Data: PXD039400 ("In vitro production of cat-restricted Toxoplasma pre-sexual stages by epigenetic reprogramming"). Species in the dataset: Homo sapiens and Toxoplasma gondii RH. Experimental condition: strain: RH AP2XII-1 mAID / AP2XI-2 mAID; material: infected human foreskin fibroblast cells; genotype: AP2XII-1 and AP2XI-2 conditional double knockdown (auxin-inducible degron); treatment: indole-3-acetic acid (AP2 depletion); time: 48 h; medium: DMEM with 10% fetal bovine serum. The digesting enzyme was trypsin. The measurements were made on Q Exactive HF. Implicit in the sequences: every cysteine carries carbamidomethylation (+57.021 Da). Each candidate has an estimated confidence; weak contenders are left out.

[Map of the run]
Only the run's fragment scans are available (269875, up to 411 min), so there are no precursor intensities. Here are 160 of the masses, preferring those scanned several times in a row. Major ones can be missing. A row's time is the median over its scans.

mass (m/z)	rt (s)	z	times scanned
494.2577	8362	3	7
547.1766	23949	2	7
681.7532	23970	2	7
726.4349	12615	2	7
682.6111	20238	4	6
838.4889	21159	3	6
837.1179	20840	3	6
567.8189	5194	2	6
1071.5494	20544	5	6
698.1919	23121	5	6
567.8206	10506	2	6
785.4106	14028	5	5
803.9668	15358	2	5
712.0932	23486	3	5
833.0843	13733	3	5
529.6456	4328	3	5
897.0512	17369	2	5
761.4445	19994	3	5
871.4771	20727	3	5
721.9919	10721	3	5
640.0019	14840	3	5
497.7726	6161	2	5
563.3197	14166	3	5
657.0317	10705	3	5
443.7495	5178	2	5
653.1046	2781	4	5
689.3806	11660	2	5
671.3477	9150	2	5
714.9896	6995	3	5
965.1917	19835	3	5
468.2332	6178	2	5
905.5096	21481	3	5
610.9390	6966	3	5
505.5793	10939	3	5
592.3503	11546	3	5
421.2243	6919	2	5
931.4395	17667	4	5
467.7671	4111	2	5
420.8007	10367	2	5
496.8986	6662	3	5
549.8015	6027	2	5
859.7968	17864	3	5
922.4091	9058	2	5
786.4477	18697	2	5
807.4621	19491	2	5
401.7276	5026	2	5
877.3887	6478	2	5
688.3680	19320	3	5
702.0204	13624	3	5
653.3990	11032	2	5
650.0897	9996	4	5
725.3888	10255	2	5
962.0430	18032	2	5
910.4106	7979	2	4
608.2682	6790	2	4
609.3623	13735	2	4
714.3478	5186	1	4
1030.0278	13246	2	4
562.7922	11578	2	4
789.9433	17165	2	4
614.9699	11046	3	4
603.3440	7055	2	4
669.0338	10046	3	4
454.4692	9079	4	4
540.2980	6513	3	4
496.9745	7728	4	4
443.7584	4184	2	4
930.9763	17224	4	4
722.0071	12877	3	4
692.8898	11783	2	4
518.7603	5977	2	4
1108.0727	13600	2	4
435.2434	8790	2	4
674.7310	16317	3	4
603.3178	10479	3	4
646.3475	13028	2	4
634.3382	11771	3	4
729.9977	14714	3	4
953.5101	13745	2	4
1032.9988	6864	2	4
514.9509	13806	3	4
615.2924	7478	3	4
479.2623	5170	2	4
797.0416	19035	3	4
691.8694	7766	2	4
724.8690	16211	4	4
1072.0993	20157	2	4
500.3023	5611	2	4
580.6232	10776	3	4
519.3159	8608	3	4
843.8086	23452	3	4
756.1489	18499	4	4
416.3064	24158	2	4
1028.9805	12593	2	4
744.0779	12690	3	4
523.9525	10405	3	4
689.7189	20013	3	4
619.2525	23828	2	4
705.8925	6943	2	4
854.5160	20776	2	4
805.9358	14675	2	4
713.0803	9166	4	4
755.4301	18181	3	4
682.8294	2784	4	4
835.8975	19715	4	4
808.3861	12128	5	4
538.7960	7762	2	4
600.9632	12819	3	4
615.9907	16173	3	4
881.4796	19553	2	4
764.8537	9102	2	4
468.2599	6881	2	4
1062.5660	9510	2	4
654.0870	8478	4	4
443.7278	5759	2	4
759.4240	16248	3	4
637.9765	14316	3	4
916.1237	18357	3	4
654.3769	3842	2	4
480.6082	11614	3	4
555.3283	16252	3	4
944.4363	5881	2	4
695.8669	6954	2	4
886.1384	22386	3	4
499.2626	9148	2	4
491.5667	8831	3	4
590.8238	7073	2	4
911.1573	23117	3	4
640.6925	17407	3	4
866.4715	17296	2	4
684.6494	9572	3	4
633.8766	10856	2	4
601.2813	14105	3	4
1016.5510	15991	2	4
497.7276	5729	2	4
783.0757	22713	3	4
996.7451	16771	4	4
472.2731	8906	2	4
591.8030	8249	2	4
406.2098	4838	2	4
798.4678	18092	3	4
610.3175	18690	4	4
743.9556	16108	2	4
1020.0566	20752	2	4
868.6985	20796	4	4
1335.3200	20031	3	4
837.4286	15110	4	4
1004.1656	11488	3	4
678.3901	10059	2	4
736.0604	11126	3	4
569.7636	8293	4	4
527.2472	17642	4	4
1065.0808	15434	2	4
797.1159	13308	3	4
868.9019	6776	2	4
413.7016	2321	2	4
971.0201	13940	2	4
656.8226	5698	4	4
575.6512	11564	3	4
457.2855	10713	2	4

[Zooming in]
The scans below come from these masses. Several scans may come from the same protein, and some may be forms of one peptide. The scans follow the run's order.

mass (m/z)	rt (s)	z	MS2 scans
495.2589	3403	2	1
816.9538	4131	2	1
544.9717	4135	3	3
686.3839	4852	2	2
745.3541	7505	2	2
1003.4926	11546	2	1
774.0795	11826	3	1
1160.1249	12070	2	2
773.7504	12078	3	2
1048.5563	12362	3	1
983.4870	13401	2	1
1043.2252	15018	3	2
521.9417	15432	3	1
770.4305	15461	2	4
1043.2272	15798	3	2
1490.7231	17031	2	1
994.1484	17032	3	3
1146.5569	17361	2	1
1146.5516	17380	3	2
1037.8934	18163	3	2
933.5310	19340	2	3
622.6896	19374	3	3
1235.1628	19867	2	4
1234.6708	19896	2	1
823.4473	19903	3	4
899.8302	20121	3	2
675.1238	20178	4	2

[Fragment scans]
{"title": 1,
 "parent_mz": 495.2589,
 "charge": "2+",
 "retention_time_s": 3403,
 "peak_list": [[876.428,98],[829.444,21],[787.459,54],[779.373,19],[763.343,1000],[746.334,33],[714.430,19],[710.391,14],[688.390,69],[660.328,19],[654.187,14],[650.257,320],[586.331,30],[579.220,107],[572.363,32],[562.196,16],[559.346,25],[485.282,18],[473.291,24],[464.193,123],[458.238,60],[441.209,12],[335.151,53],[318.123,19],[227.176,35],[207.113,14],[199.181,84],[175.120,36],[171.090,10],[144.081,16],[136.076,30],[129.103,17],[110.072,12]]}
Peak identities:
175.12	y1 +R
335.15	y2 +C
464.19	y3 +E
579.22	y4 +D
650.26	y5 +A
763.34	y6 +L
876.43	y7 +I
227.18	b2 +LI
318.12	y2-NH3
562.20	y4-NH3
199.18	a2
Best match: LILADECR (99%)
From: Putative chaperonin cpn60 (BN1205_090700, B6KFE8, Toxoplasma gondii)

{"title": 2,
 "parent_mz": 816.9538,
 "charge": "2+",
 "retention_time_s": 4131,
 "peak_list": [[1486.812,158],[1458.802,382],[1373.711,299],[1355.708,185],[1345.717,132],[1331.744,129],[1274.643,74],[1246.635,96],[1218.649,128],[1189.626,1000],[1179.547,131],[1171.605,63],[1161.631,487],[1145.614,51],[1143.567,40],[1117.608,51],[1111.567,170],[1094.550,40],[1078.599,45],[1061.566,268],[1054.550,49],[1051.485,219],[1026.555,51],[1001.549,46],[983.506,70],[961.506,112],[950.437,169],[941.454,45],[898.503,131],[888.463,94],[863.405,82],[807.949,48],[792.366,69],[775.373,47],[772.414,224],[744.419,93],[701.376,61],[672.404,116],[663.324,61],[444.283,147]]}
Peak identities:
444.28	y4
961.51	y8
1117.61	y9 +R
1218.65	y10 +T
1331.74	y11 +L
672.40	b6
898.50	b8 +PE
1061.57	b9 +Y
1189.63	b10 +Q
1373.71	b12 +PS
1486.81	b13 +I
1171.61	b10-H2O
1355.71	b12-H2O
1161.63	a10
1345.72	a12
1458.80	a13
807.95	precursor-H2O++
Best match: TSILTRPEYQPSIK (99%)
From: Putative chaperonin cpn60 (BN1205_090700, B6KFE8, Toxoplasma gondii)

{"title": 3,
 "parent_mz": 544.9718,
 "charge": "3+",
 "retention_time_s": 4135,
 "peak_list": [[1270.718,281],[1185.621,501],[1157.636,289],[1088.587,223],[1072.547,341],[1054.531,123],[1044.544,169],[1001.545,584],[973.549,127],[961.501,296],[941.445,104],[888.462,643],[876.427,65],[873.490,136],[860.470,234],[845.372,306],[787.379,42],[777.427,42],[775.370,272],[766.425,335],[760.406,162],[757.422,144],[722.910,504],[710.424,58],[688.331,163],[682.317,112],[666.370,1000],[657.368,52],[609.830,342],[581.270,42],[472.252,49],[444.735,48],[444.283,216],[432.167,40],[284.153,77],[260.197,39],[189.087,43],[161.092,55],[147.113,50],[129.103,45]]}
Peak identities:
147.11	y1 +K
260.20	y2 +I
444.28	y4 +PS
961.50	y8
609.83	y10++ +TR
666.37	y11++ +L
722.91	y12++ +I
766.43	y13++ +S
189.09	b2 +TS
129.10	y1-H2O
472.25	y8-H2O++
657.37	y11-H2O++
757.42	y13-H2O++
1044.54	b9-NH3
161.09	a2
Best match: TSILTRPEYQPSIK (99%)
From: Putative chaperonin cpn60 (BN1205_090700, B6KFE8, Toxoplasma gondii)

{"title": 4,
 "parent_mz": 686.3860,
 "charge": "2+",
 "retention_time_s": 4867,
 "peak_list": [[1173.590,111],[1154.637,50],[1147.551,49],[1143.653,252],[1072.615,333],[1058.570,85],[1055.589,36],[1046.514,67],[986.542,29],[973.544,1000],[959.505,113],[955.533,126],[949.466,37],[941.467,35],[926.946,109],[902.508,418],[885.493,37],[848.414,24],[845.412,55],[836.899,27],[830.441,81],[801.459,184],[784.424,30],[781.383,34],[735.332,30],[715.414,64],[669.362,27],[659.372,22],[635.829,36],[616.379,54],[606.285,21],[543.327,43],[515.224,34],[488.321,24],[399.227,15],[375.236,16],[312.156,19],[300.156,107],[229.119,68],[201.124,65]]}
Peak identities:
375.24	y3 +ISR
488.32	y4 +L
616.38	y5 +Q
801.46	y7 +NA
902.51	y8 +T
973.54	y9 +A
1072.62	y10 +V
1143.65	y11 +A
229.12	b2 +DI
300.16	b3 +A
399.23	b4 +V
955.53	y9-H2O
1055.59	y10-NH3
201.12	a2
Best match: DIAVATNAQLISR (99%)
From: Putative chaperonin cpn60 (BN1205_090700, B6KFE8, Toxoplasma gondii)

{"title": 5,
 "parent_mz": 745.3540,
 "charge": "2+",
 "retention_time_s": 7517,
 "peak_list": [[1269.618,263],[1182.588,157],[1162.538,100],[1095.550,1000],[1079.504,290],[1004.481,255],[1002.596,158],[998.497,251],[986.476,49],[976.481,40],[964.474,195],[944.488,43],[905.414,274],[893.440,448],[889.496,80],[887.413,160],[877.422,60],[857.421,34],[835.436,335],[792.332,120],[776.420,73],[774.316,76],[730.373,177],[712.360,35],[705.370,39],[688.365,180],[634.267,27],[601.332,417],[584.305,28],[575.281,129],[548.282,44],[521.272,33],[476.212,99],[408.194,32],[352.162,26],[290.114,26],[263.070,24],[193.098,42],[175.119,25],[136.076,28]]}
Peak identities:
175.12	y1 +R
476.21	y4 +GED
575.28	y5 +V
688.37	y6 +L
835.44	y7 +F
998.50	y8 +Y
1095.55	y9 +P
548.28	y9++
1182.59	y10 +S
1269.62	y11 +S
290.11	b3-H2O
193.10	a2
408.19	int(PYF)
136.08	imm(Y)
Best match: GYSSPYFLVGEDR (99%)
From: Putative chaperonin cpn60 (BN1205_090700, B6KFE8, Toxoplasma gondii)

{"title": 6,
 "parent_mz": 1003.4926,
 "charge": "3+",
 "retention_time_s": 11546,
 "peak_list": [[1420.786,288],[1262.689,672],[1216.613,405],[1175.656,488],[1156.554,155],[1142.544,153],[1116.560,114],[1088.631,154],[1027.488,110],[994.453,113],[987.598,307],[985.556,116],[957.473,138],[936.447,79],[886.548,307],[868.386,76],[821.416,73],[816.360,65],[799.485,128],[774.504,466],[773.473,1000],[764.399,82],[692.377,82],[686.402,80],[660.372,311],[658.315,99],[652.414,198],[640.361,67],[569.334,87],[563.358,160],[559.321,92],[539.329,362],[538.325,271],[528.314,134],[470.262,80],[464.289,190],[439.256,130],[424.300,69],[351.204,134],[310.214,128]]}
Peak identities:
559.32	y5
660.37	y6 +T
886.55	y8 +IL
987.60	y9 +T
1088.63	y10 +T
1175.66	y11 +S
1262.69	y12 +S
1420.79	y14 +GT
470.26	b4
569.33	b5 +V
640.36	b6 +A
Best match: LVQEVASTSDEWAGDGTSSTTILTAEIAR (90%)
From: Putative chaperonin cpn60 (BN1205_090700, B6KFE8, Toxoplasma gondii)

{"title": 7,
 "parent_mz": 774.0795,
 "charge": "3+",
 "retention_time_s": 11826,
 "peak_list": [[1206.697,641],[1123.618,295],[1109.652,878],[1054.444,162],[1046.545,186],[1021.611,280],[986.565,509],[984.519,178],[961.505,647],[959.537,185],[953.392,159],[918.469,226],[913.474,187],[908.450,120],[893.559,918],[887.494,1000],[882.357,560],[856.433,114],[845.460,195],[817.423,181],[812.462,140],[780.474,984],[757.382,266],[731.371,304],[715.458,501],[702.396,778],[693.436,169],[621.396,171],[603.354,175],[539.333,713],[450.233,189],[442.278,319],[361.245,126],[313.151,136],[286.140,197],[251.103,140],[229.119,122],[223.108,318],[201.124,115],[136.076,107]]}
Peak identities:
887.49	y9
986.57	y10 +V
1123.62	y11 +H
856.43	y17++
961.51	y19++ +PL
1046.55	y21++ +GL
229.12	b2 +DL
286.14	b3 +G
812.46	y8-H2O
201.12	a2
Best match: DLGLPLEDATATHVGN(+0.98)AASIVVR (85%)
From: Putative chaperonin cpn60 (BN1205_090700, B6KFE8, Toxoplasma gondii)

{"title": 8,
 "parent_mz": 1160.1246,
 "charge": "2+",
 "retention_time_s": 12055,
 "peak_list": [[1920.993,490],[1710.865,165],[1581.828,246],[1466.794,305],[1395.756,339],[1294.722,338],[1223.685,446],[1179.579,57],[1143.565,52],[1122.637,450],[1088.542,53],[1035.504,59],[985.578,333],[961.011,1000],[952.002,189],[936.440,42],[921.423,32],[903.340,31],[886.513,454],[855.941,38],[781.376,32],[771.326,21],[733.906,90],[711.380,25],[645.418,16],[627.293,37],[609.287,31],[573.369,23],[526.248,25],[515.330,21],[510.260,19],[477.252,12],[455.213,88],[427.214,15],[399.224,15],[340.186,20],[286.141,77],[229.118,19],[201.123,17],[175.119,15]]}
Relative to scan 7, this peptide measures about 0.98 Da lighter. Shared peaks include that scan's b2 and b3. Moved by the same mass, divided by the ion's charge: that scan's y9 to 886.51, y10 to 985.58, y11 to 1122.64, y17++ to 855.94, y19++ to 961.01.
Peak identities:
175.12	y1 +R
573.37	y5
886.51	y9
985.58	y10 +V
1122.64	y11 +H
1223.69	y12 +T
1294.72	y13 +A
1395.76	y14 +T
1466.79	y15 +A
733.91	y15++
1581.83	y16 +D
1710.87	y17 +E
855.94	y17++
1920.99	y19 +PL
961.01	y19++
229.12	b2 +DL
286.14	b3 +G
399.22	b4 +L
952.00	y19-H2O++
1179.58	b12-H2O
201.12	a2
340.19	int(PLE)
455.21	int(PLED)
526.25	int(PLEDA)
Best match: DLGLPLEDATATHVGNAASIVVR (99%)
From: Putative chaperonin cpn60 (BN1205_090700, B6KFE8, Toxoplasma gondii)

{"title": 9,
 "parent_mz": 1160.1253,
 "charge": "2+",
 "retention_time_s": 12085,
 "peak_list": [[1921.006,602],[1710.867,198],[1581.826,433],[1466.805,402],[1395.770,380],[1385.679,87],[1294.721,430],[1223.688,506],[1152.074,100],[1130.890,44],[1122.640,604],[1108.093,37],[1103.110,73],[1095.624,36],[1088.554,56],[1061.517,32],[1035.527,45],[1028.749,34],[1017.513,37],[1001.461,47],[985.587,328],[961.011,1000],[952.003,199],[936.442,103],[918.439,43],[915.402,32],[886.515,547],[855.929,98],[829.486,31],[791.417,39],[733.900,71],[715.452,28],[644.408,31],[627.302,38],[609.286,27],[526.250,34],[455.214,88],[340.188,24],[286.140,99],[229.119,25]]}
The same precursor as scan 8. Shared peaks include that scan's y14, y15, y15++, y16, y17, y17++, y19 and y19++.
Peak identities:
644.41	y6
715.45	y7 +A
829.49	y8 +N
886.52	y9 +G
985.59	y10 +V
1122.64	y11 +H
1223.69	y12 +T
1294.72	y13 +A
1395.77	y14 +T
1466.81	y15 +A
733.90	y15++
1581.83	y16 +D
791.42	y16++
1710.87	y17 +E
855.93	y17++
1921.01	y19 +PL
961.01	y19++
229.12	b2 +DL
286.14	b3 +G
952.00	y19-H2O++
340.19	int(PLE)
455.21	int(PLED)
526.25	int(PLEDA)
627.30	int(PLEDAT)
Best match: DLGLPLEDATATHVGNAASIVVR (99%)
From: Putative chaperonin cpn60 (BN1205_090700, B6KFE8, Toxoplasma gondii)

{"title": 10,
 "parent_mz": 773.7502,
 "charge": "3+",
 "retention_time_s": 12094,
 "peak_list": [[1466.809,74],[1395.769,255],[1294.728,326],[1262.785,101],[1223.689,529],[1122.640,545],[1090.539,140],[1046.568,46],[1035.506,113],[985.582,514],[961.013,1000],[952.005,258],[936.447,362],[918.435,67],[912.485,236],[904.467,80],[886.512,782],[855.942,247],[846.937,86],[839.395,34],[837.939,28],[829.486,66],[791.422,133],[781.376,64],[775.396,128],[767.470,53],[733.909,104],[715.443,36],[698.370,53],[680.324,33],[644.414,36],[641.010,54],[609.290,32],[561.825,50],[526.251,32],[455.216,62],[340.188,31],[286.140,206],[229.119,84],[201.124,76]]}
The same neutral mass as scan 8, in a different charge state. The peaks in common include that scan's y11, y12, y13, y14, y15, y15++, y17++ and y19++.
Peak identities:
644.41	y6
715.44	y7 +A
829.49	y8 +N
886.51	y9 +G
985.58	y10 +V
1122.64	y11 +H
561.83	y11++
1223.69	y12 +T
1294.73	y13 +A
1395.77	y14 +T
1466.81	y15 +A
733.91	y15++
791.42	y16++ +D
855.94	y17++ +E
912.49	y18++ +L
961.01	y19++ +P
229.12	b2 +DL
286.14	b3 +G
846.94	y17-H2O++
952.01	y19-H2O++
201.12	a2
340.19	int(PLE)
455.22	int(PLED)
526.25	int(PLEDA)
Best match: DLGLPLEDATATHVGNAASIVVR (99%)
From: Putative chaperonin cpn60 (BN1205_090700, B6KFE8, Toxoplasma gondii)

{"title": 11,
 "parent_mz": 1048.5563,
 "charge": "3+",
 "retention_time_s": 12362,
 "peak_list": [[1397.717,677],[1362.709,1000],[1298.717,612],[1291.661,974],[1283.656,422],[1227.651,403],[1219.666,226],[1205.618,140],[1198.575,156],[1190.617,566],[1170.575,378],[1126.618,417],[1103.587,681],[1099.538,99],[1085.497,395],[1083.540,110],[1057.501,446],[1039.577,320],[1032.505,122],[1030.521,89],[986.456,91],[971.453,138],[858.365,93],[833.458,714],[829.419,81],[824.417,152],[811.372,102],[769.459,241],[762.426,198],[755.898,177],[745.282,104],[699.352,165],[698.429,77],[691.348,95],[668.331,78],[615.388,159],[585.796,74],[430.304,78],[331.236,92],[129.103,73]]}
Peak identities:
331.24	y3 +IAK
430.30	y4 +V
615.39	y6 +GQ
762.43	y7 +M(+15.99)
833.46	y8 +A
1103.59	y11 +GNV
1190.62	y12 +S
1291.66	y13 +T
1362.71	y14 +A
1057.50	b10
1170.58	b11 +L
585.80	b11++
1283.66	b12 +L
1397.72	b13 +N
699.35	b13++
755.90	b14++ +I
129.10	y1-H2O
769.46	y8-CH4SO
1126.62	y12-CH4SO
1298.72	y14-CH4SO
1219.67	b12-CH4SO
Best match: LAKPVDGM(+15.99)NDLLNIATVATSGNVAM(+15.99)GQVIAK (90%)
From: Putative chaperonin cpn60 (BN1205_090700, B6KFE8, Toxoplasma gondii)

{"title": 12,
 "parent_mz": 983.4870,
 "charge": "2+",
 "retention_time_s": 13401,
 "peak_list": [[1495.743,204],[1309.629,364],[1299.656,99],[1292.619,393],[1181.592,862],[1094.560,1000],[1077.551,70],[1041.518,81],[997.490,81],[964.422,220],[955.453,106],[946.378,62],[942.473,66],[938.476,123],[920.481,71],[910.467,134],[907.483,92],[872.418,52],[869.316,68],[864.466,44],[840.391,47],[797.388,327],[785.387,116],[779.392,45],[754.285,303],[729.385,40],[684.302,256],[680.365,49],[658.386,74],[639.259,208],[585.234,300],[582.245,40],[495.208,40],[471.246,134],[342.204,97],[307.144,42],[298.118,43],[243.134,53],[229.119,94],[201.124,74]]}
Peak identities:
585.23	y4
684.30	y5 +V
797.39	y6 +L
910.47	y7 +I
1094.56	y9 +PS
1181.59	y10 +S
1495.74	y12 +WQ
229.12	b2 +DI
342.20	b3 +I
471.25	b4 +E
785.39	b6 +WQ
872.42	b7 +S
1292.62	y11-NH3
201.12	a2
243.13	int(IE)
Best match: DIIEWQSPSILVCDYK (99%)
From: Putative chaperonin cpn60 (BN1205_090700, B6KFE8, Toxoplasma gondii)

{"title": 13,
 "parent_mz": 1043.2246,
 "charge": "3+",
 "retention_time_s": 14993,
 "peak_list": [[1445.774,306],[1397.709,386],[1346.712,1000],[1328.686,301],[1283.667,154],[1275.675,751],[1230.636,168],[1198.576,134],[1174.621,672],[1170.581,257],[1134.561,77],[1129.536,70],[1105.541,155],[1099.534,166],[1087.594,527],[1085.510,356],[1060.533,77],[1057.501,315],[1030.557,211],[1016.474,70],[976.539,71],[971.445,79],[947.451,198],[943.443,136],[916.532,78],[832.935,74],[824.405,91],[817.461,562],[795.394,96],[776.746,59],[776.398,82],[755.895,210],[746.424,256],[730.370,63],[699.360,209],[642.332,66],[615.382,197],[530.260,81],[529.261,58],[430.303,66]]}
Relative to scan 11, this peptide measures about 16.00 Da lighter. Shared peaks include that scan's b10, b11, b12, b13, b13++, b14++, y4 and y6. Shifted by that mass: scan 11's y7 to 746.42, y8 to 817.46, y11 to 1087.59, y12 to 1174.62, y13 to 1275.68.
Peak identities:
430.30	y4
615.38	y6 +GQ
746.42	y7 +M
817.46	y8 +A
916.53	y9 +V
1087.59	y11 +GN
1174.62	y12 +S
1275.68	y13 +T
1346.71	y14 +A
1445.77	y15 +V
1057.50	b10
1170.58	b11 +L
1283.67	b12 +L
642.33	b12++
1397.71	b13 +N
699.36	b13++
755.90	b14++ +I
832.94	b16-H2O++
Best match: LAKPVDGM(+15.99)NDLLNIATVATSGNVAMGQVIAK (99%)
From: Putative chaperonin cpn60 (BN1205_090700, B6KFE8, Toxoplasma gondii)

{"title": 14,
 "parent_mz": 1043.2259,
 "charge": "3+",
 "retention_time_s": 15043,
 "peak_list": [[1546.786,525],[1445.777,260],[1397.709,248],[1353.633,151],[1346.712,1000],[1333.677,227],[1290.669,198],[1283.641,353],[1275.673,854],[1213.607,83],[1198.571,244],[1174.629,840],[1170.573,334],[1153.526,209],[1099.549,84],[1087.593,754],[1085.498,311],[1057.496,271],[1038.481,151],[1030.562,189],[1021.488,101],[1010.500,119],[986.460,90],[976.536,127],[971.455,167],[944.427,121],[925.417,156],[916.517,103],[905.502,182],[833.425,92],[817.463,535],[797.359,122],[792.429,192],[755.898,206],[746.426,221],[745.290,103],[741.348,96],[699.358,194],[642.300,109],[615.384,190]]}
Same precursor as scan 13. The peaks in common include that scan's y7, y8, y9, y11, y12, y13, y14 and y15.
Peak identities:
615.38	y6
746.43	y7 +M
817.46	y8 +A
916.52	y9 +V
1030.56	y10 +N
1087.59	y11 +G
1174.63	y12 +S
1275.67	y13 +T
1346.71	y14 +A
1445.78	y15 +V
1057.50	b10
1170.57	b11 +L
1397.71	b13 +LN
699.36	b13++
755.90	b14++ +I
833.43	b16-NH3++
Best match: LAKPVDGM(+15.99)NDLLNIATVATSGNVAMGQVIAK (90%)
From: Putative chaperonin cpn60 (BN1205_090700, B6KFE8, Toxoplasma gondii)

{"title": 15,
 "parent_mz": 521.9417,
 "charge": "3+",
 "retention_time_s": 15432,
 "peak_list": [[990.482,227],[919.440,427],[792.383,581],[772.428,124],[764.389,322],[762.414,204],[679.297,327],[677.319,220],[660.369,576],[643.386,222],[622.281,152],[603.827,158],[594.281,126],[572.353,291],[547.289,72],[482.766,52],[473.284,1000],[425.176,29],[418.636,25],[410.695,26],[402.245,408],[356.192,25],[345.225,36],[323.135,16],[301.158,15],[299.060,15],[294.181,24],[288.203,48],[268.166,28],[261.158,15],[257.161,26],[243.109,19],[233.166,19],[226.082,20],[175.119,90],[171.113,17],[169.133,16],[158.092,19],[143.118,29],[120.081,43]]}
Peak identities:
175.12	y1 +R
345.23	y3 +AV
402.25	y4 +G
473.28	y5 +A
572.35	y6 +V
643.39	y7 +A
772.43	y8 +E
243.11	b2 +NQ
356.19	b3 +L
622.28	b5 +LE(+23.96)
679.30	b6 +G
792.38	b7 +I
158.09	y1-NH3
257.16	y2-NH3
226.08	b2-NH3
594.28	a5
764.39	a7
143.12	int(GI-CO)
171.11	int(GI)
Best match: NQLLEGIEAVAGAVR plus an aluminium ion in place of three protons (+23.958 Da), site not determined (90%)
From: Putative chaperonin cpn60 (BN1205_090700, B6KFE8, Toxoplasma gondii)

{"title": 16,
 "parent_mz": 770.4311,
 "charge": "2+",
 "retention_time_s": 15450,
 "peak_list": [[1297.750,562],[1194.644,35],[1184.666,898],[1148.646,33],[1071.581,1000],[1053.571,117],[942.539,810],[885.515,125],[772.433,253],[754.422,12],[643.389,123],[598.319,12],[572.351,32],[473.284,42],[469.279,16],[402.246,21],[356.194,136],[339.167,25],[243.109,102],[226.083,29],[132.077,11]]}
Against scan 15, this peptide measures about 23.96 Da lighter. Recurring here: scan 15's b2, b3, y4, y5, y6, y7 and y8. Moved by the same mass: that scan's b5 to 598.32.
Peak identities:
402.25	y4
473.28	y5 +A
572.35	y6 +V
643.39	y7 +A
772.43	y8 +E
885.52	y9 +I
942.54	y10 +G
1071.58	y11 +E
1184.67	y12 +L
1297.75	y13 +L
243.11	b2 +NQ
356.19	b3 +L
469.28	b4 +L
598.32	b5 +E
754.42	y8-H2O
1053.57	y11-H2O
226.08	b2-NH3
339.17	b3-NH3
Best match: NQLLEGIEAVAGAVR (99%)
From: Putative chaperonin cpn60 (BN1205_090700, B6KFE8, Toxoplasma gondii)

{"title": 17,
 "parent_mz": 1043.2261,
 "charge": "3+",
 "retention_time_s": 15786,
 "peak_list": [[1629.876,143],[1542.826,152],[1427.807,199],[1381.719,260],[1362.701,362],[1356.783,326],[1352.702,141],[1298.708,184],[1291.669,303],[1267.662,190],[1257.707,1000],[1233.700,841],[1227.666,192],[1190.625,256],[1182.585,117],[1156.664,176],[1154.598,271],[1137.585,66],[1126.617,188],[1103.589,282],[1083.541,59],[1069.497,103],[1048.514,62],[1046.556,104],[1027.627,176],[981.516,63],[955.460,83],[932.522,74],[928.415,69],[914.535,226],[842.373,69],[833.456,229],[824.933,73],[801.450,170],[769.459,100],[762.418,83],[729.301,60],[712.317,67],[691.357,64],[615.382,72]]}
Against scan 11, this peptide measures about 15.99 Da lighter. Shared peaks include scan 11's y6, y7, y8, y11, y12, y13 and y14. Shifted by that mass, divided by the ion's charge: scan 11's b11 to 1154.60, b12 to 1267.66, b13 to 1381.72, b13++ to 691.36.
Peak identities:
615.38	y6
762.42	y7 +M(+15.99)
833.46	y8 +A
932.52	y9 +V
1046.56	y10 +N
1103.59	y11 +G
1190.63	y12 +S
1291.67	y13 +T
1362.70	y14 +A
1154.60	b11
1267.66	b12 +L
1381.72	b13 +N
691.36	b13++
769.46	y8-CH4SO
1126.62	y12-CH4SO
1227.67	y13-CH4SO
1298.71	y14-CH4SO
824.93	b16-H2O++
Best match: LAKPVDGMNDLLNIATVATSGNVAM(+15.99)GQVIAK (90%)
From: Putative chaperonin cpn60 (BN1205_090700, B6KFE8, Toxoplasma gondii)

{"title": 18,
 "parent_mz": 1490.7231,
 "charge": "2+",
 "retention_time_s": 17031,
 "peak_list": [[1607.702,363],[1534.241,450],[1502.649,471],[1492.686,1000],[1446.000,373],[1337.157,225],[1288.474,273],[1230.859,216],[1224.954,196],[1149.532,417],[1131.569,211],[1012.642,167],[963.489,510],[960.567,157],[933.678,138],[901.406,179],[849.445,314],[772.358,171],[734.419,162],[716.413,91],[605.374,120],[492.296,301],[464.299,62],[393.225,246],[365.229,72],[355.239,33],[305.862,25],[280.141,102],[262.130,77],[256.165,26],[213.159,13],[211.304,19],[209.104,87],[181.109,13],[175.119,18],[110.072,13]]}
Peak identities:
175.12	y1 +R
772.36	y6
901.41	y7 +E
1149.53	y9 +FT
1492.69	y12 +TLE
1607.70	y13 +D
209.10	b2 +HA
280.14	b3 +A
393.23	b4 +I
492.30	b5 +V
605.37	b6 +L
734.42	b7 +E
849.45	b8 +D
963.49	b9 +N
1131.57	b11 +PA
262.13	b3-H2O
716.41	b7-H2O
181.11	a2
365.23	a4
464.30	a5
213.16	int(IV)
256.17	int(AAI)
110.07	imm(H)
Best match: HAAIVLEDNPALEDTLEFTEGYTFER (99%)
From: Putative chaperonin cpn60 (BN1205_090700, B6KFE8, Toxoplasma gondii)

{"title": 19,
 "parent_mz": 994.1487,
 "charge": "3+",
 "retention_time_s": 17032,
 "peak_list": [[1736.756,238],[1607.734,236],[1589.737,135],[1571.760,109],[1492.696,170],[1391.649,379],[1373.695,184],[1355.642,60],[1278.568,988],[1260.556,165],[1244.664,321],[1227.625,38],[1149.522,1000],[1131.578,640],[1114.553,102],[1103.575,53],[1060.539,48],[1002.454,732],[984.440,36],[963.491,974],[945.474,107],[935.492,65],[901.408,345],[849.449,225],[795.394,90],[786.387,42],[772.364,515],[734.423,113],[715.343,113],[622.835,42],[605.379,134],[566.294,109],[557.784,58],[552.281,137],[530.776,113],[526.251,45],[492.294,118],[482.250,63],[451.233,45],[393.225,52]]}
The same neutral mass as scan 18, at another charge and at about the same time. Shared peaks include that scan's b8, b9, b11, y6, y7, y9, y12 and y13.
Peak identities:
451.23	y3 +FER
552.28	y4 +T
715.34	y5 +Y
772.36	y6 +G
901.41	y7 +E
1002.45	y8 +T
1149.52	y9 +F
1278.57	y10 +E
1391.65	y11 +L
1492.70	y12 +T
1607.73	y13 +D
1736.76	y14 +E
393.23	b4
492.29	b5 +V
605.38	b6 +L
734.42	b7 +E
849.45	b8 +D
963.49	b9 +N
482.25	b9++
1060.54	b10 +P
530.78	b10++
1131.58	b11 +A
566.29	b11++
1244.66	b12 +L
622.84	b12++
1373.70	b13 +E
795.39	b15++ +DT
984.44	y8-H2O
1260.56	y10-H2O
945.47	b9-H2O
1114.55	b11-NH3
557.78	b11-NH3++
1227.63	b12-NH3
1571.76	b15-H2O
786.39	b15-H2O++
935.49	a9
526.25	int(PALED)
Best match: HAAIVLEDNPALEDTLEFTEGYTFER (99%)
From: Putative chaperonin cpn60 (BN1205_090700, B6KFE8, Toxoplasma gondii)

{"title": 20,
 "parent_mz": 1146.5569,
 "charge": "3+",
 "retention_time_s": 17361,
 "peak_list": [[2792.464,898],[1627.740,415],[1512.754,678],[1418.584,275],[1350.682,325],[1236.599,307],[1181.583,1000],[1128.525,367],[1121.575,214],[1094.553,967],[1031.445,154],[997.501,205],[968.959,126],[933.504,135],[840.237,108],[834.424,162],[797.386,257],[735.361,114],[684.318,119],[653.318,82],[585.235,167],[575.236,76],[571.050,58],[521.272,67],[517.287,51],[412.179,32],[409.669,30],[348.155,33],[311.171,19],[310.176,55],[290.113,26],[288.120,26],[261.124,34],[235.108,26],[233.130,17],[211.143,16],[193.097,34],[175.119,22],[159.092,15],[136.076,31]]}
Peak identities:
310.18	y2 +YK
585.24	y4 +CD
797.39	y6 +LV
997.50	y8 +SI
1094.55	y9 +P
1181.58	y10 +S
1128.53	b19++
1512.75	y25-H2O++
290.11	b3-H2O
193.10	a2
233.13	int(PY-CO)
261.12	int(PY)
348.16	int(SPY)
521.27	int(PYFL)
136.08	imm(Y)
159.09	imm(W)
Best match: GYSSPYFLVGEDRDIIEWQSPSILVCDYK picked at isotope +1 (60%)
From: Putative chaperonin cpn60 (BN1205_090700, B6KFE8, Toxoplasma gondii), if the peptide is right

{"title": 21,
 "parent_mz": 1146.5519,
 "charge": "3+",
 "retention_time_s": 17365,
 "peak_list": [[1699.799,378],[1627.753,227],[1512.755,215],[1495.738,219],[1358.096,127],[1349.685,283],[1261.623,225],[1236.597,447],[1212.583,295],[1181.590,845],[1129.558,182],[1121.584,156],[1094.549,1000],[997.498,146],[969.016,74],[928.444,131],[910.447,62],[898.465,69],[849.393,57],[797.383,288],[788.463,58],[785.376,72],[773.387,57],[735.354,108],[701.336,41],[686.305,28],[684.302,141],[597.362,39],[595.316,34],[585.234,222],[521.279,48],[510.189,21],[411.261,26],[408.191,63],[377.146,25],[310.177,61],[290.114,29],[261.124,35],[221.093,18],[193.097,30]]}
Peak identities:
310.18	y2 +YK
585.23	y4 +CD
684.30	y5 +V
797.38	y6 +L
997.50	y8 +SI
1094.55	y9 +P
1181.59	y10 +S
1495.74	y12 +WQ
1261.62	y21++
221.09	b2 +GY
1699.80	b15
1512.76	y25-H2O++
290.11	b3-H2O
377.15	b4-H2O
193.10	a2
261.12	int(PY)
408.19	int(PYF)
411.26	int(PSIL)
521.28	int(PYFL)
Best match: GYSSPYFLVGEDRDIIEWQSPSILVCDYK picked at isotope +1 (90%)
From: Putative chaperonin cpn60 (BN1205_090700, B6KFE8, Toxoplasma gondii)

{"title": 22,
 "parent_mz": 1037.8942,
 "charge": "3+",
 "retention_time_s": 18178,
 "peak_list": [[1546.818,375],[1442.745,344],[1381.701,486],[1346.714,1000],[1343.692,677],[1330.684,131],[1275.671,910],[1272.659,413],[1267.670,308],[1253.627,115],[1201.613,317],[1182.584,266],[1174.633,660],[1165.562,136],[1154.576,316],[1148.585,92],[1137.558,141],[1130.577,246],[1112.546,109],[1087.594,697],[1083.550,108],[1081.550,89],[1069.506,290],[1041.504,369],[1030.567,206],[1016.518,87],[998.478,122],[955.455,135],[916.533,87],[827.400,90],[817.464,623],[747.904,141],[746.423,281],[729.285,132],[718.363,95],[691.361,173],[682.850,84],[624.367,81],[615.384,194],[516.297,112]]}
Relative to scan 13, this peptide measures about 15.99 Da lighter. The peaks in common include scan 13's y6, y7, y8, y9, y11, y12, y13 and y14. Shifted by that mass, divided by the ion's charge: that scan's b10 to 1041.50, b11 to 1154.58, b12 to 1267.67, b13 to 1381.70, b13++ to 691.36.
Peak identities:
615.38	y6
746.42	y7 +M
817.46	y8 +A
916.53	y9 +V
1030.57	y10 +N
1087.59	y11 +G
1174.63	y12 +S
1275.67	y13 +T
1346.71	y14 +A
1546.82	y16 +TV
624.37	b6
1041.50	b10
1154.58	b11 +L
1267.67	b12 +L
1381.70	b13 +N
691.36	b13++
747.90	b14++ +I
1137.56	b11-NH3
682.85	b13-NH3++
Best match: LAKPVDGMNDLLNIATVATSGNVAMGQVIAK (99%)
From: Putative chaperonin cpn60 (BN1205_090700, B6KFE8, Toxoplasma gondii)

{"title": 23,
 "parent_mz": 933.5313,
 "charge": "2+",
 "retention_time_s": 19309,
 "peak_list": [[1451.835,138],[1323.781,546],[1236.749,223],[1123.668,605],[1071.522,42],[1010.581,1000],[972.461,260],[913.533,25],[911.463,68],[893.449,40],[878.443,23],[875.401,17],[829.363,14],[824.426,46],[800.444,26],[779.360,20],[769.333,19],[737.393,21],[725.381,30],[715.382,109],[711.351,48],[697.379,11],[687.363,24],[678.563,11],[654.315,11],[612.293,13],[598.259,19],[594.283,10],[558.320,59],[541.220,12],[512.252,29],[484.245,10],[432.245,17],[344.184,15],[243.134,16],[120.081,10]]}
Peak identities:
558.32	y4
687.36	y5 +E
800.44	y6 +L
913.53	y7 +I
1010.58	y8 +P
1123.67	y9 +L
1236.75	y10 +I
1323.78	y11 +S
1451.84	y12 +Q
243.13	b2 +IE
344.18	b3 +T
612.29	b6-H2O
725.38	b7-H2O
120.08	imm(F)
Best match: IETAQSILPILEHFVR (99%)
From: Putative chaperonin cpn60 (BN1205_090700, B6KFE8, Toxoplasma gondii)

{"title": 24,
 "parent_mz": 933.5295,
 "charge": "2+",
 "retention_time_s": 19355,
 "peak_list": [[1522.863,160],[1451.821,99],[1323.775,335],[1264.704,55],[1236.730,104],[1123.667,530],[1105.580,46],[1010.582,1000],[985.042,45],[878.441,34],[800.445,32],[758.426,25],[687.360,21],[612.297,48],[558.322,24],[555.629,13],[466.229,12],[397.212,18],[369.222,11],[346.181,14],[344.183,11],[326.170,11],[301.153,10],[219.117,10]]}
The same precursor as scan 23. Recurring here: that scan's y4, y5, y6, y8, y9, y10, y11 and y12.
Peak identities:
558.32	y4
687.36	y5 +E
800.45	y6 +L
1010.58	y8 +PI
1123.67	y9 +L
1236.73	y10 +I
1323.78	y11 +S
1451.82	y12 +Q
1522.86	y13 +A
344.18	b3 +IET
326.17	b3-H2O
397.21	b4-H2O
612.30	b6-H2O
301.15	int(TAQ)
Best match: IETAQSILPILEHFVR (99%)
From: Putative chaperonin cpn60 (BN1205_090700, B6KFE8, Toxoplasma gondii)

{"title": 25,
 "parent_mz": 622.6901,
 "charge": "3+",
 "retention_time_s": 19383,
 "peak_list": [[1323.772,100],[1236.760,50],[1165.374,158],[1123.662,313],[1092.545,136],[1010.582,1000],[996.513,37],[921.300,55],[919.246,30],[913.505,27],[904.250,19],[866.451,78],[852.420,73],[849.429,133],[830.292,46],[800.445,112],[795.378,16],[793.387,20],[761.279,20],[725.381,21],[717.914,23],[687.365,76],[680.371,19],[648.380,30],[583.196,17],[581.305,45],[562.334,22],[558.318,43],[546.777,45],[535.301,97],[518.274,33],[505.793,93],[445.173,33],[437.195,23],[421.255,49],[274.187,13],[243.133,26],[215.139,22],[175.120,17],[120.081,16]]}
Same neutral mass as scan 23, in a different charge state. The peaks in common include scan 23's b2, y4, y5, y6, y8, y9, y10 and y11.
Peak identities:
175.12	y1 +R
274.19	y2 +V
421.26	y3 +F
558.32	y4 +H
687.37	y5 +E
800.45	y6 +L
1010.58	y8 +PI
505.79	y8++
1123.66	y9 +L
562.33	y9++
1236.76	y10 +I
1323.77	y11 +S
243.13	b2 +IE
717.91	y12-NH3++
725.38	b7-H2O
215.14	a2
120.08	imm(F)
Best match: IETAQSILPILEHFVR (99%)
From: Putative chaperonin cpn60 (BN1205_090700, B6KFE8, Toxoplasma gondii)

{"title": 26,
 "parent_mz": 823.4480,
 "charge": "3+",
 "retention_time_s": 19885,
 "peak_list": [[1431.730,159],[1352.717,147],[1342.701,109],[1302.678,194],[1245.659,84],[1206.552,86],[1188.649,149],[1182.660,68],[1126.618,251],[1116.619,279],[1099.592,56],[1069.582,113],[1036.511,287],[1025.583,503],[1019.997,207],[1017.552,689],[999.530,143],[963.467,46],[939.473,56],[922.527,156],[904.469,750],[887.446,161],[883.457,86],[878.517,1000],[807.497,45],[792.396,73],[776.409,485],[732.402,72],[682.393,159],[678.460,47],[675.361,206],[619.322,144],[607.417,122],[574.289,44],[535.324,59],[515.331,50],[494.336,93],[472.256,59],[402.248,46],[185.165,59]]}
Peak identities:
402.25	y3 +INR
515.33	y4 +I
675.36	y5 +C
776.41	y6 +T
904.47	y7 +Q
1017.55	y8 +L
1116.62	y9 +V
1245.66	y10 +E
1342.70	y11 +P
494.34	b5
607.42	b6 +I
678.46	b7 +A
807.50	b8 +E
922.53	b9 +D
1069.58	b10 +F
1126.62	b11 +G
1352.72	b13 +PE
887.45	y7-NH3
999.53	y8-H2O
1099.59	y9-NH3
Best match: APLVLIAEDFGPEVLQTCIINR (99%)
From: Putative chaperonin cpn60 (BN1205_090700, B6KFE8, Toxoplasma gondii)
Probably mixed in: TLTHSERLVENYFPVFQFLK [z=3] - y4 535.32, y5 682.39, y7 878.52, y8 1025.58, y9 1188.65, y11 1431.73

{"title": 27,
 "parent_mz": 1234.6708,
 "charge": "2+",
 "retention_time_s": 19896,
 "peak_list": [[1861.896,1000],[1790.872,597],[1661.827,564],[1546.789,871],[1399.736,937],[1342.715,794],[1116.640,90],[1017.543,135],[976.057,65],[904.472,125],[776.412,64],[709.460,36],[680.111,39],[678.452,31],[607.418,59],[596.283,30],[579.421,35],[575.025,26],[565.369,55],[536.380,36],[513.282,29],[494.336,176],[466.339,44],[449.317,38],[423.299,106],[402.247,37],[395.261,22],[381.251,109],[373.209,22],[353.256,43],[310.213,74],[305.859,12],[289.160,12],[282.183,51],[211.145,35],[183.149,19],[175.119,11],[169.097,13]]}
The same neutral mass as scan 26, at another charge and at about the same time. Shared peaks include that scan's b6, b7, y3, y6, y7, y8, y9 and y11.
Peak identities:
175.12	y1 +R
289.16	y2 +N
402.25	y3 +I
776.41	y6 +TCI
904.47	y7 +Q
1017.54	y8 +L
1116.64	y9 +V
1342.72	y11 +PE
1399.74	y12 +G
1546.79	y13 +F
1661.83	y14 +D
1790.87	y15 +E
1861.90	y16 +A
169.10	b2 +AP
282.18	b3 +L
381.25	b4 +V
494.34	b5 +L
607.42	b6 +I
678.45	b7 +A
353.26	a4
466.34	a5
579.42	a6
183.15	int(PL-CO)
211.15	int(PL)
310.21	int(PLV)
423.30	int(PLVL)
536.38	int(PLVLI)
Best match: APLVLIAEDFGPEVLQTCIINR (99%)
From: Putative chaperonin cpn60 (BN1205_090700, B6KFE8, Toxoplasma gondii)

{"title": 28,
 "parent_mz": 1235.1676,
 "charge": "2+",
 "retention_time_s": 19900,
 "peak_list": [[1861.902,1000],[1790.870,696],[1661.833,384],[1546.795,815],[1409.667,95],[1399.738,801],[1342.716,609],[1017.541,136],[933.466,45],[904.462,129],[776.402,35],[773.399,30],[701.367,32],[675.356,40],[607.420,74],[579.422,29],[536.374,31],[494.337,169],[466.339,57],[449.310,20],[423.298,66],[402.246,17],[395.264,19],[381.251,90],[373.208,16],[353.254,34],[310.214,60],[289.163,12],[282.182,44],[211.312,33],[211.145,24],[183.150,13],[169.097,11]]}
Peak identities:
289.16	y2 +NR
402.25	y3 +I
675.36	y5 +CI
776.40	y6 +T
904.46	y7 +Q
1017.54	y8 +L
1342.72	y11 +PEV
1399.74	y12 +G
1546.80	y13 +F
1661.83	y14 +D
1790.87	y15 +E
1861.90	y16 +A
169.10	b2 +AP
282.18	b3 +L
381.25	b4 +V
494.34	b5 +L
607.42	b6 +I
353.25	a4
466.34	a5
579.42	a6
183.15	int(PL-CO)
211.15	int(PL)
310.21	int(PLV)
423.30	int(PLVL)
Best match: APLVLIAEDFGPEVLQTCIINR picked at isotope +1 (99%)
From: Putative chaperonin cpn60 (BN1205_090700, B6KFE8, Toxoplasma gondii)

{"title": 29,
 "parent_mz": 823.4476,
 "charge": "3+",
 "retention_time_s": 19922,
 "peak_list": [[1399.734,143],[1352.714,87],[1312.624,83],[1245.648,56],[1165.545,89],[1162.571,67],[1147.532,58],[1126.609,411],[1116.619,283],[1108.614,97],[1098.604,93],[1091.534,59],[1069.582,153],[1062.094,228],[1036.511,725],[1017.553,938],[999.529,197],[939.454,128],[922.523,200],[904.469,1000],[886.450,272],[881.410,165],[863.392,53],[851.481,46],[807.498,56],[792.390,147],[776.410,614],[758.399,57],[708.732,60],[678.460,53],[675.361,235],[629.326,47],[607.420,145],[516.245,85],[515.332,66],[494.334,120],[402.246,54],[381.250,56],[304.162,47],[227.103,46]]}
Same precursor as scan 26. Shared peaks include that scan's b13, y3, y4, y5, y6, y7, y8 and y9.
Peak identities:
402.25	y3 +INR
515.33	y4 +I
675.36	y5 +C
776.41	y6 +T
904.47	y7 +Q
1017.55	y8 +L
1116.62	y9 +V
1399.73	y12 +GPE
381.25	b4
494.33	b5 +L
607.42	b6 +I
678.46	b7 +A
807.50	b8 +E
922.52	b9 +D
1069.58	b10 +F
1126.61	b11 +G
1352.71	b13 +PE
758.40	y6-H2O
886.45	y7-H2O
1098.60	y9-H2O
1108.61	b11-H2O
227.10	int(PE)
Best match: APLVLIAEDFGPEVLQTCIINR (99%)
From: Putative chaperonin cpn60 (BN1205_090700, B6KFE8, Toxoplasma gondii)

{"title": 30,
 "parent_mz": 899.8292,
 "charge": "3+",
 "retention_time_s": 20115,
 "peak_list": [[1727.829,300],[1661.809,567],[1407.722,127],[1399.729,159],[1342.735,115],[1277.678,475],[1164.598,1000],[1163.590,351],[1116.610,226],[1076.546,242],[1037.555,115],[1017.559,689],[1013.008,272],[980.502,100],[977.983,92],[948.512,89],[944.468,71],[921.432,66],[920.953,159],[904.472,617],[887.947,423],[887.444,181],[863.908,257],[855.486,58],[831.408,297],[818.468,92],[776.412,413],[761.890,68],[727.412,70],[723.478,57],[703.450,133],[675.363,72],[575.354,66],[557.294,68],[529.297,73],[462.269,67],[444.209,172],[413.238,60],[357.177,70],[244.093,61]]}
Against scan 27, this peptide measures about 229.14 Da heavier. Recurring here: that scan's y6, y7, y8, y11, y12 and y14. Moved by the same mass: that scan's b5 to 723.48 (b7 here).
Peak identities:
675.36	y5
776.41	y6 +T
904.47	y7 +Q
1017.56	y8 +L
1116.61	y9 +V
1342.74	y11 +PE
1399.73	y12 +G
1661.81	y14 +DF
831.41	y14++
723.48	b7
887.44	y7-NH3
Best match: TKAPLVLIAEDFGPEVLQTCIINR (90%)
From: Putative chaperonin cpn60 (BN1205_090700, B6KFE8, Toxoplasma gondii)

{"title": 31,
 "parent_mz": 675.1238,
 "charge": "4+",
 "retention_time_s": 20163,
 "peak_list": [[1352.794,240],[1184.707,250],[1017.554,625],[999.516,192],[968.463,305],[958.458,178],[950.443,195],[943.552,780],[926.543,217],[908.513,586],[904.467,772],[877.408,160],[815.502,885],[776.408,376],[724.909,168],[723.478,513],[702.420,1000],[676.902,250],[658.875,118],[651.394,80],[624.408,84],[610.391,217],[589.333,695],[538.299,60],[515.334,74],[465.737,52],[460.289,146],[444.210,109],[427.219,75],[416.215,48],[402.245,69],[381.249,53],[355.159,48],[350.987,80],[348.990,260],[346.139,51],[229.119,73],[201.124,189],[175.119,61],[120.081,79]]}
The same neutral mass as scan 30, at another charge. The peaks in common include that scan's b7, y6, y7 and y8.
Peak identities:
175.12	y1 +R
402.25	y3 +IN
515.33	y4 +I
776.41	y6 +TC
904.47	y7 +Q
1017.55	y8 +L
610.39	b6
723.48	b7 +L
381.25	int(APLV)
120.08	imm(F)
Best match: TKAPLVLIAEDFGPEVLQTCIINR (90%)
From: Putative chaperonin cpn60 (BN1205_090700, B6KFE8, Toxoplasma gondii)
Probably mixed in: DLSGAVEPAAGLQLLETLAR [z=3] - b2 229.12, b5 444.21, y4 460.29, y5 589.33, y6 702.42, y7 815.50, y8 943.55, y11 1184.71, y13 1352.79

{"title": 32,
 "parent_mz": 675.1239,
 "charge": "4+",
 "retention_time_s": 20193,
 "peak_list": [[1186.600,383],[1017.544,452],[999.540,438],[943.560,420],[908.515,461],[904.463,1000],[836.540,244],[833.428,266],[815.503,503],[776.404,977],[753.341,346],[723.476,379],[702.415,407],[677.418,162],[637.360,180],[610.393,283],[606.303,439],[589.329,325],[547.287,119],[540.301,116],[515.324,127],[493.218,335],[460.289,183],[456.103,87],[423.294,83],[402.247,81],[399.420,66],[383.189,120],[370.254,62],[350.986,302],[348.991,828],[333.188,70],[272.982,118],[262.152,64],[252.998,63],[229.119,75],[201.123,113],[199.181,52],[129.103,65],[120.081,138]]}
The same precursor as scan 31. The peaks in common include scan 31's b6, b7, y3, y4, y6, y7 and y8.
Peak identities:
402.25	y3 +INR
515.32	y4 +I
776.40	y6 +TC
904.46	y7 +Q
1017.54	y8 +L
610.39	b6
723.48	b7 +L
999.54	y8-H2O
383.19	int(GPEV)
423.29	int(PLVL)
120.08	imm(F)
Best match: TKAPLVLIAEDFGPEVLQTCIINR (90%)
From: Putative chaperonin cpn60 (BN1205_090700, B6KFE8, Toxoplasma gondii)
Probably mixed in: DLSGAVEPAAGLQLLETLAR [z=3] - b2 229.12, y4 460.29, y5 589.33, y6 702.42, y8 943.56

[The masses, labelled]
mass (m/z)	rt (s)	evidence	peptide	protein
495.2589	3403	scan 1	LILADECR	Putative chaperonin cpn60 (B6KFE8)
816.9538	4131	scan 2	TSILTRPEYQPSIK	Putative chaperonin cpn60 (B6KFE8)
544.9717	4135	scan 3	TSILTRPEYQPSIK	Putative chaperonin cpn60 (B6KFE8)
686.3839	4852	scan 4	DIAVATNAQLISR	Putative chaperonin cpn60 (B6KFE8)
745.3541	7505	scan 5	GYSSPYFLVGEDR	Putative chaperonin cpn60 (B6KFE8)
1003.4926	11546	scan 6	LVQEVASTSDEWAGDGTSSTTILTAEIAR	Putative chaperonin cpn60 (B6KFE8)
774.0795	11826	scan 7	DLGLPLEDATATHVGN(+0.98)AASIVVR	Putative chaperonin cpn60 (B6KFE8)
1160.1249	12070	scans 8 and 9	DLGLPLEDATATHVGNAASIVVR	Putative chaperonin cpn60 (B6KFE8)
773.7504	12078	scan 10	DLGLPLEDATATHVGNAASIVVR	Putative chaperonin cpn60 (B6KFE8)
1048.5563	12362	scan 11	LAKPVDGM(+15.99)NDLLNIATVATSGNVAM(+15.99)GQVIAK	Putative chaperonin cpn60 (B6KFE8)
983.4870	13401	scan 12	DIIEWQSPSILVCDYK	Putative chaperonin cpn60 (B6KFE8)
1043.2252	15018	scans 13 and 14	LAKPVDGM(+15.99)NDLLNIATVATSGNVAMGQVIAK	Putative chaperonin cpn60 (B6KFE8)
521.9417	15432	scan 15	NQLLEGIEAVAGAVR and an aluminium ion in place of three protons (+23.958 Da), position not fixed by the fragments	Putative chaperonin cpn60 (B6KFE8)
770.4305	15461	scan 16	NQLLEGIEAVAGAVR	Putative chaperonin cpn60 (B6KFE8)
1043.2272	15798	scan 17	LAKPVDGMNDLLNIATVATSGNVAM(+15.99)GQVIAK	Putative chaperonin cpn60 (B6KFE8)
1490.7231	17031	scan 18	HAAIVLEDNPALEDTLEFTEGYTFER	Putative chaperonin cpn60 (B6KFE8)
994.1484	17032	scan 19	HAAIVLEDNPALEDTLEFTEGYTFER	Putative chaperonin cpn60 (B6KFE8)
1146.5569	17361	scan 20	GYSSPYFLVGEDRDIIEWQSPSILVCDYK picked at isotope +1 (uncertain)	Putative chaperonin cpn60 (B6KFE8), if the peptide is right
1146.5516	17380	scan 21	GYSSPYFLVGEDRDIIEWQSPSILVCDYK picked at isotope +1	Putative chaperonin cpn60 (B6KFE8)
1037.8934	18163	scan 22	LAKPVDGMNDLLNIATVATSGNVAMGQVIAK	Putative chaperonin cpn60 (B6KFE8)
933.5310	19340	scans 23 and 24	IETAQSILPILEHFVR	Putative chaperonin cpn60 (B6KFE8)
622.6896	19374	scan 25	IETAQSILPILEHFVR	Putative chaperonin cpn60 (B6KFE8)
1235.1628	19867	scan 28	APLVLIAEDFGPEVLQTCIINR picked at isotope +1	Putative chaperonin cpn60 (B6KFE8)
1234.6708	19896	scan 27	APLVLIAEDFGPEVLQTCIINR	Putative chaperonin cpn60 (B6KFE8)
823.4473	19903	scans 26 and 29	APLVLIAEDFGPEVLQTCIINR	Putative chaperonin cpn60 (B6KFE8)
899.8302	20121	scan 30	TKAPLVLIAEDFGPEVLQTCIINR	Putative chaperonin cpn60 (B6KFE8)
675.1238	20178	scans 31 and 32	TKAPLVLIAEDFGPEVLQTCIINR	Putative chaperonin cpn60 (B6KFE8)

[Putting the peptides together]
- Scans 1, 2, 3, 4, 5, 6, 7, 8, 9, 10, 11, 12, 13, 14, 15, 16, 17, 18, 19, 21, 22, 23, 24, 25, 26, 27, 28, 29, 30, 31 and 32: 14 peptides of Putative chaperonin cpn60 (BN1205_090700, B6KFE8, Toxoplasma gondii). These scans cover residues 99-121, 166-194, 227-257, 265-359, 384-419 and 423-436 of its 667 residues. Scan 20 may belong here too.